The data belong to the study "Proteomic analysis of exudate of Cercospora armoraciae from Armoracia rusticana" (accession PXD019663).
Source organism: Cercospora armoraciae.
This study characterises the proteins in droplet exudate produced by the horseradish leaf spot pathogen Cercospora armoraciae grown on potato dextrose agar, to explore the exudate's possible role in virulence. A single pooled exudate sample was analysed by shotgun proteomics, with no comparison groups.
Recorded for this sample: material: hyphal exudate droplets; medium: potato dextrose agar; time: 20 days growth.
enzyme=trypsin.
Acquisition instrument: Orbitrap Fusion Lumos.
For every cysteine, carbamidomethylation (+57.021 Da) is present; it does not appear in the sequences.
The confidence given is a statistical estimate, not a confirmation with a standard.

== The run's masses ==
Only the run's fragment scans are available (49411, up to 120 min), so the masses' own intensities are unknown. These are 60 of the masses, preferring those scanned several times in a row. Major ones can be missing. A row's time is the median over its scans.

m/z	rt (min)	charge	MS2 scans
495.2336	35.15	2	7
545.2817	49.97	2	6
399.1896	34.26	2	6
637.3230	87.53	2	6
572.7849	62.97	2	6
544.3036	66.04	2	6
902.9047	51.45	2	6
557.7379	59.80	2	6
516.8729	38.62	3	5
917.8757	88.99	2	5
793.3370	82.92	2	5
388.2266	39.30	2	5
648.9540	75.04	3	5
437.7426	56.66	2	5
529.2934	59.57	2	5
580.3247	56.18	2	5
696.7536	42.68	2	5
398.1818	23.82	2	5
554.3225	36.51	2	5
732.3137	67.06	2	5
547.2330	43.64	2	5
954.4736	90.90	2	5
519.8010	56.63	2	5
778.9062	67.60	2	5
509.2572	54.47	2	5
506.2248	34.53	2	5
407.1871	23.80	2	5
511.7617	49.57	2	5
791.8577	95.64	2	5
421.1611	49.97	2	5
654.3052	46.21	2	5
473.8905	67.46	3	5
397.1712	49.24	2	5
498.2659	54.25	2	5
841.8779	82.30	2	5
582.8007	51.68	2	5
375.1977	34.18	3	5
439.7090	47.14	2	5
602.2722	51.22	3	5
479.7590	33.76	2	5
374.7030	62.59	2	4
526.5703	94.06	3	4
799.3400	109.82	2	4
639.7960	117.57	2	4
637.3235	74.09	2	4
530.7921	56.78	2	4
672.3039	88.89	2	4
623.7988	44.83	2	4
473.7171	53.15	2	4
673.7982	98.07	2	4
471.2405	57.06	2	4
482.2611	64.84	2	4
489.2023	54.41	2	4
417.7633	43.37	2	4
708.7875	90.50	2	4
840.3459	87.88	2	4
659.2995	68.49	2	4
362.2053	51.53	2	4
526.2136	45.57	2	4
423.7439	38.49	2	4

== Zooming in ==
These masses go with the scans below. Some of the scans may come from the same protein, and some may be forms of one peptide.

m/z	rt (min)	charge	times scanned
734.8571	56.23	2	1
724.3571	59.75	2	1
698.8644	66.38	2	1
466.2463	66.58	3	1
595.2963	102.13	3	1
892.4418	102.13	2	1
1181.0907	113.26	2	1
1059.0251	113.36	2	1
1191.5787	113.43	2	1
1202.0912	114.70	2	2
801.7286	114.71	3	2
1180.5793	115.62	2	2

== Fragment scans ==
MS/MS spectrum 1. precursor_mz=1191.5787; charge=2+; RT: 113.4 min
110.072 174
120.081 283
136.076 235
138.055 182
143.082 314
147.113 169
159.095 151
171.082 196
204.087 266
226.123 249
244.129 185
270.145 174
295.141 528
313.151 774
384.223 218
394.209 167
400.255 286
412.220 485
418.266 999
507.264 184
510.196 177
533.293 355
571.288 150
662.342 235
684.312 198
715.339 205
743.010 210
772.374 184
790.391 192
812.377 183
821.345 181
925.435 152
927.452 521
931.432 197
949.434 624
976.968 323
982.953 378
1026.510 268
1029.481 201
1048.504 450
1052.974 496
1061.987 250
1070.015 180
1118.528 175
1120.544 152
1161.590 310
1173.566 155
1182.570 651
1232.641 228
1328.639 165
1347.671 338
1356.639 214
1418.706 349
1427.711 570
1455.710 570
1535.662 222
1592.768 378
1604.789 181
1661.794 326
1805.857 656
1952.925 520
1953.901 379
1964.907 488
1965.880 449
Fragment annotation: nothing assigned
Proposed peptides: no peptide assigned

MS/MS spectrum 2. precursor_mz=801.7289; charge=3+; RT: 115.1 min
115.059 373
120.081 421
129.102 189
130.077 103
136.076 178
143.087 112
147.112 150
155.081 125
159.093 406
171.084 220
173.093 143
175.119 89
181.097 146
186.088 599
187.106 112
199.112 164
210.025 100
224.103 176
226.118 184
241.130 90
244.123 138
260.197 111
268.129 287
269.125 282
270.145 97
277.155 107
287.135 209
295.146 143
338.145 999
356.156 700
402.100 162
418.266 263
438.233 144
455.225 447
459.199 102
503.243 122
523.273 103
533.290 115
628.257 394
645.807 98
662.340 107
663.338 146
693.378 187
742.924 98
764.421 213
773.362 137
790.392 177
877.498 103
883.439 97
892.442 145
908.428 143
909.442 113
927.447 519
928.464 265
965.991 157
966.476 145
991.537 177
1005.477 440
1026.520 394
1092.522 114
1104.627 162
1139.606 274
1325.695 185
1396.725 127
Fragment annotation:
- y1 +K, 147.112
- y2 +L, 260.197
- y4 +GT, 418.266
- y5 +D, 533.290
- y6 +E, 662.340
- y7 +Q, 790.392
- y8 +H, 927.447
- y9 +V, 1026.520
- y10 +L, 1139.606
- y11 +W, 1325.695
- y11++, 663.338
- y12 +A, 1396.725
- y16++, 892.442
- b2 +[Carbamyl]-AA, 186.088
- b3 +T, 287.135
- y1-H2O, 129.102
- y7-NH3, 773.362
- y8-H2O, 909.442
- y16-H2O++, 883.439
- b3-H2O, 269.125
- b4-H2O, 356.156
- b5-H2O, 455.225
- internal-AT-H2O, 155.081
- internal-AT, 173.093
- internal-SV, 187.106
- F immonium, 120.081
- W immonium, 159.093
Proposed peptides:
* [Carbamyl]-AATSVFGSGWAWLVHQEDGTLK, probability 0.90
Protein: Superoxide dismutase (CKM354_000288000, A0A9P3FA17, Cercospora kikuchii)

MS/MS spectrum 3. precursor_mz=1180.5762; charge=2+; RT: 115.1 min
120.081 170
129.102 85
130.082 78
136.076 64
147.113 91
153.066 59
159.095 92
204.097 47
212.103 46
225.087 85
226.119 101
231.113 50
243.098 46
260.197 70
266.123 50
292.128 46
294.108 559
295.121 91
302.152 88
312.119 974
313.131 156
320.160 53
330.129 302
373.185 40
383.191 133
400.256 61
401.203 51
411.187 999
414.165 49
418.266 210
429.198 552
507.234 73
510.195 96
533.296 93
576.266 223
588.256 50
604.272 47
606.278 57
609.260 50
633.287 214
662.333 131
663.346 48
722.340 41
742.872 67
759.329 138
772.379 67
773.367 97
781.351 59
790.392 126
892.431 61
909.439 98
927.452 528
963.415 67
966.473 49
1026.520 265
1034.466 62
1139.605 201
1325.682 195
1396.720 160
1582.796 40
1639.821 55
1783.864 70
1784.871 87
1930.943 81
Compared with scan 2, the neutral mass is about 43.03 Da lighter. Recurring here: that scan's y6, y7, y8, y9, y10, y11, y11++ and y12.
Fragment annotation:
- y1 +K, 147.113
- y2 +L, 260.197
- y4 +GT, 418.266
- y5 +D, 533.296
- y6 +E, 662.333
- y7 +Q, 790.392
- y8 +H, 927.452
- y9 +V, 1026.520
- y10 +L, 1139.605
- y11 +W, 1325.682
- y11++, 663.346
- y12 +A, 1396.720
- y13 +W, 1582.796
- y14 +G, 1639.821
- y16 +GS, 1783.864
- y17 +F, 1930.943
- y1-H2O, 129.102
- y4-H2O, 400.256
- y7-H2O, 772.379
- y7-NH3, 773.367
- y8-H2O, 909.439
- b3-H2O, 226.119
- internal-FGS, 292.128
- internal-HQED, 510.195
- F immonium, 120.081
- y16 iso1, 1784.871
Proposed peptides:
* AATSVFGSGWAWLVHQEDGTLK, probability 0.90
Protein: Superoxide dismutase (CKM354_000288000, A0A9P3FA17, Cercospora kikuchii)

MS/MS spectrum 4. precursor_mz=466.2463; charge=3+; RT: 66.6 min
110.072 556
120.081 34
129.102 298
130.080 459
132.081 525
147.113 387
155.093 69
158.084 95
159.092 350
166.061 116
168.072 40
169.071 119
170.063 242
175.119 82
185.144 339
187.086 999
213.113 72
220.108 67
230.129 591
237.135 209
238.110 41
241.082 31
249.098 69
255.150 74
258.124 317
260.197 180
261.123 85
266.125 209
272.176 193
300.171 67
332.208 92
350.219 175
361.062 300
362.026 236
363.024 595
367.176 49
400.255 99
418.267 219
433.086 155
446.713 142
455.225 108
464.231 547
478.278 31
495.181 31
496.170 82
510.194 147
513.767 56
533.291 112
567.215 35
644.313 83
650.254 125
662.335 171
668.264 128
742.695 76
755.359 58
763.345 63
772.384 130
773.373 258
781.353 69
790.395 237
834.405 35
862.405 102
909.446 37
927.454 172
Against scan 3, this peptide measures about 963.42 Da lighter. Shared peaks include scan 3's y1, y2, y4, y5, y6, y7 and y8.
Fragment annotation:
- y1 +K, 147.113
- y2 +L, 260.197
- y4 +GT, 418.267
- y5 +D, 533.291
- y6 +E, 662.335
- y7 +Q, 790.395
- y8 +H, 927.454
- y8++, 464.231
- y9++ +V, 513.767
- b2 +AW, 258.124
- y1-H2O, 129.102
- y4-H2O, 400.255
- y7-H2O, 772.384
- y7-NH3, 773.373
- y8-H2O, 909.446
- y8-H2O++, 455.225
- a2, 230.129
- internal-LVH, 350.219
- internal-LVHQ, 478.278
- internal-HQED, 510.194
- H immonium, 110.072
- W immonium, 159.092
Proposed peptides:
* AWLVHQEDGTLK, probability 0.99
Protein: Superoxide dismutase (CKM354_000288000, A0A9P3FA17, Cercospora kikuchii)

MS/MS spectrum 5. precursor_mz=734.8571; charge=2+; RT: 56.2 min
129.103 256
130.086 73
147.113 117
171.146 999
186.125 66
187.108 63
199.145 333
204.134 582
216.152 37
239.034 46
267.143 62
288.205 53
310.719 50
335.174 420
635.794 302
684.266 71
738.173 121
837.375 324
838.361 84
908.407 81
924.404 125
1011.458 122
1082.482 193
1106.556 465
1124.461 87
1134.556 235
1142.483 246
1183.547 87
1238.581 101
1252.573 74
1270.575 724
Fragment annotation:
- y1 +K, 147.113
- y2 +G, 204.134
- y3 +M, 335.174
- y9, 1011.458
- y10 +A, 1082.482
- y11 +T, 1183.547
- y12 +S, 1270.575
- y12++, 635.794
- b2 +VV, 199.145
- b8, 837.375
- b9 +S, 924.404
- b11 +PL, 1134.556
- y1-H2O, 129.103
- y1-NH3, 130.086
- y2-H2O, 186.125
- y2-NH3, 187.108
- y12-H2O, 1252.573
- a11, 1106.556
Proposed peptides:
* VVSTANQDSPLMGK plus a sodium ion in place of a proton (+21.982 Da), site not determined, probability 0.90
Protein: Superoxide dismutase (CKM354_000288000, A0A9P3FA17, Cercospora kikuchii)

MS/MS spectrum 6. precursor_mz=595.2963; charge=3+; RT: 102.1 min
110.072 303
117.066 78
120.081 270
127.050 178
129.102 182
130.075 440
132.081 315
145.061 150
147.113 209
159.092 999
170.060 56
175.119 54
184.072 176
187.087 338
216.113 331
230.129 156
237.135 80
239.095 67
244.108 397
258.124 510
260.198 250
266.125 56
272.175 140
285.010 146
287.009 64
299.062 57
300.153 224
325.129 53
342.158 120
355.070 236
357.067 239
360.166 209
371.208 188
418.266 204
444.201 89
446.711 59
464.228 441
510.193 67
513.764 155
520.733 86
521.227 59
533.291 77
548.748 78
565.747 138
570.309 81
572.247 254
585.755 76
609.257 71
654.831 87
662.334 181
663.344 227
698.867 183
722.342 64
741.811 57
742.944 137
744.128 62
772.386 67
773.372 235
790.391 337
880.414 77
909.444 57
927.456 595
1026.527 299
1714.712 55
Relative to scan 4, this peptide measures about 387.15 Da heavier. Shared peaks include scan 4's y2, y4, y5, y6, y7, y8, y8++ and y9++.
Fragment annotation:
- y1 +K, 147.113
- y2 +L, 260.198
- y4 +GT, 418.266
- y5 +D, 533.291
- y6 +E, 662.334
- y7 +Q, 790.391
- y8 +H, 927.456
- y8++, 464.228
- y9 +V, 1026.527
- y9++, 513.764
- y10++ +L, 570.309
- y11++ +W, 663.344
- y12++ +A, 698.867
- b2 +GS, 145.061
- y1-H2O, 129.102
- y7-H2O, 772.386
- y7-NH3, 773.372
- y8-H2O, 909.444
- y11-NH3++, 654.831
- b2-H2O, 127.050
- b3-H2O, 184.072
- a2, 117.066
- internal-GW-CO, 216.113
- internal-WA-CO, 230.129
- internal-VH, 237.135
- internal-GW, 244.108
- internal-WA, 258.124
- internal-HQ, 266.125
- internal-AWL, 371.208
- internal-WAW, 444.201
- internal-HQED, 510.193
- H immonium, 110.072
- W immonium, 159.092
Proposed peptides:
* GSGWAWLVHQEDGTLK, probability 0.99
Protein: Superoxide dismutase (CKM354_000288000, A0A9P3FA17, Cercospora kikuchii)

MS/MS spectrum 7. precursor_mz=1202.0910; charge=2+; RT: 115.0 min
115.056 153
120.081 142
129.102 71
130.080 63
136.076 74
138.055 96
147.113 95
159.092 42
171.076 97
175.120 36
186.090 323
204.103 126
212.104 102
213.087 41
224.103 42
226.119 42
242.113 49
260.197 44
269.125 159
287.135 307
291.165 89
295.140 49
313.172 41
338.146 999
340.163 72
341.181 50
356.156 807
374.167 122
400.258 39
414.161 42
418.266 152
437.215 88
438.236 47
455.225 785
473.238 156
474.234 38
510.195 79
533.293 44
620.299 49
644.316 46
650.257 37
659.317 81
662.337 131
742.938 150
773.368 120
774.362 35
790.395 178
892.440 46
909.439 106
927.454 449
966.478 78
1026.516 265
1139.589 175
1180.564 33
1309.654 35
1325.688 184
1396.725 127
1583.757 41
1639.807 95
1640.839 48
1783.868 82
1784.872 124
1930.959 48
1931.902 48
Same neutral mass as scan 2, at another charge and at about the same time. Shared peaks include scan 2's y5, y6, y7, y8, y9, y11, y12 and y16++.
Fragment annotation:
- y1 +K, 147.113
- y2 +L, 260.197
- y4 +GT, 418.266
- y5 +D, 533.293
- y6 +E, 662.337
- y7 +Q, 790.395
- y8 +H, 927.454
- y9 +V, 1026.516
- y11 +WL, 1325.688
- y12 +A, 1396.725
- y14 +GW, 1639.807
- y16 +GS, 1783.868
- y16++, 892.440
- y17 +F, 1930.959
- b2 +[Carbamyl]-AA, 186.090
- b3 +T, 287.135
- b4 +S, 374.167
- b5 +V, 473.238
- b6 +F, 620.299
- y1-H2O, 129.102
- y4-H2O, 400.258
- y7-NH3, 773.368
- y8-H2O, 909.439
- b3-H2O, 269.125
- b4-H2O, 356.156
- b5-H2O, 455.225
- b7-H2O, 659.317
- internal-HQED, 510.195
- F immonium, 120.081
- W immonium, 159.092
- y16 iso1, 1784.872
Proposed peptides:
* [Carbamyl]-AATSVFGSGWAWLVHQEDGTLK, probability 0.90
Protein: Superoxide dismutase (CKM354_000288000, A0A9P3FA17, Cercospora kikuchii)

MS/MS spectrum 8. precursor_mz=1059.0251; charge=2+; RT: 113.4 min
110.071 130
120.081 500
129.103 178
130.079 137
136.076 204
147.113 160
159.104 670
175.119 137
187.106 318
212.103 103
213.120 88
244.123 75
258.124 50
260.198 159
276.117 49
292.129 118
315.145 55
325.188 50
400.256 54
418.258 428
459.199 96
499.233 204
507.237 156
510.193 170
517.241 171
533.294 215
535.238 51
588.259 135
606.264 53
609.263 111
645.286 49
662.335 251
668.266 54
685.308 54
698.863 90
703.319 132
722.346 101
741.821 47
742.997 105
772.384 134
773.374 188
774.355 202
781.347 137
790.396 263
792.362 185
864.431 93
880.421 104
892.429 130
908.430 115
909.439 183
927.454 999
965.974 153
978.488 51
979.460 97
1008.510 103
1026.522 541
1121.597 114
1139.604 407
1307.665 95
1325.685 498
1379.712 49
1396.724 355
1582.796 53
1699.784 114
Against scan 3, this peptide measures about 243.10 Da lighter. Shared peaks include that scan's y6, y7, y8, y9, y10, y11, y12 and y13.
Fragment annotation:
- y1 +K, 147.113
- y2 +L, 260.198
- y5 +DGT, 533.294
- y6 +E, 662.335
- y7 +Q, 790.396
- y8 +H, 927.454
- y9 +V, 1026.522
- y10 +L, 1139.604
- y11 +W, 1325.685
- y12 +A, 1396.724
- y12++, 698.863
- y13 +W, 1582.796
- y16++ +GSG, 892.429
- y17++ +F, 965.974
- b2 +SV, 187.106
- b8, 792.362
- b15, 1699.784
- y1-H2O, 129.103
- y4-H2O, 400.256
- y7-H2O, 772.384
- y7-NH3, 773.374
- y8-H2O, 909.439
- y9-H2O, 1008.510
- y10-H2O, 1121.597
- y11-H2O, 1307.665
- y12-NH3, 1379.712
- b6-H2O, 517.241
- b7-H2O, 703.319
- b8-H2O, 774.355
- internal-WA, 258.124
- internal-FGS, 292.129
- internal-GWA, 315.145
- internal-HQED, 510.193
- H immonium, 110.071
- F immonium, 120.081
Proposed peptides:
* SVFGSGWAWLVHQEDGTLK, probability 0.99
Protein: Superoxide dismutase (CKM354_000288000, A0A9P3FA17, Cercospora kikuchii)

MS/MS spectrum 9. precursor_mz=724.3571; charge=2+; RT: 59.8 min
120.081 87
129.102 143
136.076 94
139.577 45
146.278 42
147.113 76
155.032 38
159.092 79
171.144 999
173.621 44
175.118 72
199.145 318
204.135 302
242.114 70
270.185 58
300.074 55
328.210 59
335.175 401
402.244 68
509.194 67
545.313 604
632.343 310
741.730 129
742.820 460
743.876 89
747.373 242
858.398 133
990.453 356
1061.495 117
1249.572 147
Compared with scan 5, this peptide measures about 21.00 Da lighter. The peaks in common include that scan's b2, y1, y2 and y3. Shifted by that mass: that scan's y9 to 990.453, y10 to 1061.495, y12 to 1249.572.
Fragment annotation:
- y1 +K, 147.113
- y2 +G, 204.135
- y3 +M, 335.175
- y5 +PL, 545.313
- y6 +S, 632.343
- y7 +D, 747.373
- y9 +N[Deamidated]Q, 990.453
- y10 +A, 1061.495
- y12 +ST, 1249.572
- b2 +VV, 199.145
- y1-H2O, 129.102
- y8-NH3, 858.398
Proposed peptides:
* VVSTAN[Deamidated]QDSPLMGK, probability 0.90
* VVSTANQ[Deamidated]DSPLMGK, probability 0.10
These differ only in where the modification sits.
Protein: Superoxide dismutase (CKM354_000288000, A0A9P3FA17, Cercospora kikuchii)

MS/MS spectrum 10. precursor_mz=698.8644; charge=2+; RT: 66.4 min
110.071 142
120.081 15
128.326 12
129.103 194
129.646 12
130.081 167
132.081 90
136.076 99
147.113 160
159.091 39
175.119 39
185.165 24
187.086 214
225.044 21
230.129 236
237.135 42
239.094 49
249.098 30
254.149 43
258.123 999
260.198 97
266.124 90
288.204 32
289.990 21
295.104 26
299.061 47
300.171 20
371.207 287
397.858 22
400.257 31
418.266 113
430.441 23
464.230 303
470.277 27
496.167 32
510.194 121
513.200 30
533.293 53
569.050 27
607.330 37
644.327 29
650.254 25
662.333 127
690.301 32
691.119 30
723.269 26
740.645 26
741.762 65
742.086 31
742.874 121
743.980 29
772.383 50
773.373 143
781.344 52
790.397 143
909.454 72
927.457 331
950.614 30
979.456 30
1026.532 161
The same neutral mass as scan 4, at another charge and at about the same time. Recurring here: that scan's y1, y2, y4, y5, y6, y7, y8 and y8++.
Fragment annotation:
- y1 +K, 147.113
- y2 +L, 260.198
- y4 +GT, 418.266
- y5 +D, 533.293
- y6 +E, 662.333
- y7 +Q, 790.397
- y8 +H, 927.457
- y8++, 464.230
- y9 +V, 1026.532
- b2 +AW, 258.123
- b3 +L, 371.207
- b4 +V, 470.277
- b5 +H, 607.330
- b8 +QED, 979.456
- y1-H2O, 129.103
- y4-H2O, 400.257
- y6-H2O, 644.327
- y7-H2O, 772.383
- y7-NH3, 773.373
- y8-H2O, 909.454
- a2, 230.129
- internal-VH, 237.135
- internal-HQ, 266.124
- internal-WL, 300.171
- internal-HQED, 510.194
- H immonium, 110.071
- W immonium, 159.091
Proposed peptides:
* AWLVHQEDGTLK, probability 0.99
Protein: Superoxide dismutase (CKM354_000288000, A0A9P3FA17, Cercospora kikuchii)

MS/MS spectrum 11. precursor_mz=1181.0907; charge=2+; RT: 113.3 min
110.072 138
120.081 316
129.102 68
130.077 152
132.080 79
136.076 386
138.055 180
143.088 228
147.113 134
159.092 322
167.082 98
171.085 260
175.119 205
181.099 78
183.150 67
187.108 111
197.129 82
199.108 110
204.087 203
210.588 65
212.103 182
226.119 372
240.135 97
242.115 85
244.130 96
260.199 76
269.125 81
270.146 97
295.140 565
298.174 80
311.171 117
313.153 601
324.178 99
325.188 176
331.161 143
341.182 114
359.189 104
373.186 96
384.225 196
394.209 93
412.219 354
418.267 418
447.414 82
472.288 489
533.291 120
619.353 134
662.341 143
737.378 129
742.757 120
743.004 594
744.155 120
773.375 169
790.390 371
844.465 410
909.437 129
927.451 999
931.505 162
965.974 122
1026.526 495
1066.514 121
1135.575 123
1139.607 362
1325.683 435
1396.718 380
Fragment annotation:
- y1 +K, 147.113
- y2 +L, 260.199
- y4 +GT, 418.267
- y5 +D, 533.291
- y6 +E, 662.341
- y7 +Q, 790.390
- y8 +H, 927.451
- y9 +V, 1026.526
- y10 +L, 1139.607
- y11 +W, 1325.683
- y12 +A, 1396.718
- y17++, 965.974
- b3 +AAT, 244.130
- b4 +S, 331.161
- y1-H2O, 129.102
- y7-NH3, 773.375
- y8-H2O, 909.437
- b3-H2O, 226.119
- b4-H2O, 313.153
- b5-H2O, 412.219
- internal-SV, 187.108
- H immonium, 110.072
- F immonium, 120.081
- W immonium, 159.092
Proposed peptides:
* AATSVFGSGWAWLVHQEDGTLK via the M+1 peak, probability 0.99
Protein: Superoxide dismutase (CKM354_000288000, A0A9P3FA17, Cercospora kikuchii)

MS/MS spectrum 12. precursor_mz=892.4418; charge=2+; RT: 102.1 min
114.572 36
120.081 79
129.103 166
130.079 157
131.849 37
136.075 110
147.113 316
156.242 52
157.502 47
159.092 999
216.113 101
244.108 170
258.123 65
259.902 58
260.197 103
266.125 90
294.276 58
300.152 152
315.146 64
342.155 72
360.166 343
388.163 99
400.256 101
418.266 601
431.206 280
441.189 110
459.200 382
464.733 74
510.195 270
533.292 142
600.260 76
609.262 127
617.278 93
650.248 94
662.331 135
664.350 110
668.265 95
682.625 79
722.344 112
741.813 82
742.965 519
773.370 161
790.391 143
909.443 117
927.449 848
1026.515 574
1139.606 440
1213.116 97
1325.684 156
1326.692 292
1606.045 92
The same neutral mass as scan 6, in a different charge state and at about the same time. Shared peaks include that scan's y1, y2, y4, y5, y6, y7, y8 and y9.
Fragment annotation:
- y1 +K, 147.113
- y2 +L, 260.197
- y4 +GT, 418.266
- y5 +D, 533.292
- y6 +E, 662.331
- y7 +Q, 790.391
- y8 +H, 927.449
- y9 +V, 1026.515
- y10 +L, 1139.606
- y11 +W, 1325.684
- b4, 388.163
- b5 +A, 459.200
- y1-H2O, 129.103
- y4-H2O, 400.256
- y7-NH3, 773.370
- y8-H2O, 909.443
- b5-H2O, 441.189
- a4, 360.166
- a5, 431.206
- internal-GW-CO, 216.113
- internal-GW, 244.108
- internal-WA, 258.123
- internal-HQ, 266.125
- internal-GWA, 315.146
- internal-HQED, 510.195
- W immonium, 159.092
Proposed peptides:
* GSGWAWLVHQEDGTLK, probability 0.99
Protein: Superoxide dismutase (CKM354_000288000, A0A9P3FA17, Cercospora kikuchii)

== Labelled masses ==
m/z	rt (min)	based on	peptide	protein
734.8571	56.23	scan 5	VVSTANQDSPLMGK and a sodium ion in place of a proton (+21.982 Da), position not fixed by the fragments	Superoxide dismutase (A0A9P3FA17)
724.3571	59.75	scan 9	VVSTAN[Deamidated]QDSPLMGK (site uncertain)	Superoxide dismutase (A0A9P3FA17)
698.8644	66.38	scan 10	AWLVHQEDGTLK	Superoxide dismutase (A0A9P3FA17)
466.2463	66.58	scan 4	AWLVHQEDGTLK	Superoxide dismutase (A0A9P3FA17)
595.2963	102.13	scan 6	GSGWAWLVHQEDGTLK	Superoxide dismutase (A0A9P3FA17)
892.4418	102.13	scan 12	GSGWAWLVHQEDGTLK	Superoxide dismutase (A0A9P3FA17)
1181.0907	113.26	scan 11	AATSVFGSGWAWLVHQEDGTLK via the M+1 peak	Superoxide dismutase (A0A9P3FA17)
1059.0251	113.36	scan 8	SVFGSGWAWLVHQEDGTLK	Superoxide dismutase (A0A9P3FA17)
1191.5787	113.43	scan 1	unknown	-
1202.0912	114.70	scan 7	[Carbamyl]-AATSVFGSGWAWLVHQEDGTLK	Superoxide dismutase (A0A9P3FA17)
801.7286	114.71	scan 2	[Carbamyl]-AATSVFGSGWAWLVHQEDGTLK	Superoxide dismutase (A0A9P3FA17)
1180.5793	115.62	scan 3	AATSVFGSGWAWLVHQEDGTLK	Superoxide dismutase (A0A9P3FA17)

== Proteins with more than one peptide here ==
- Scans 2, 3, 4, 5, 6, 7, 8, 9, 10, 11 and 12: 5 peptides of Superoxide dismutase (CKM354_000288000, A0A9P3FA17, Cercospora kikuchii). These scans cover residues 162-197 of its 251 residues.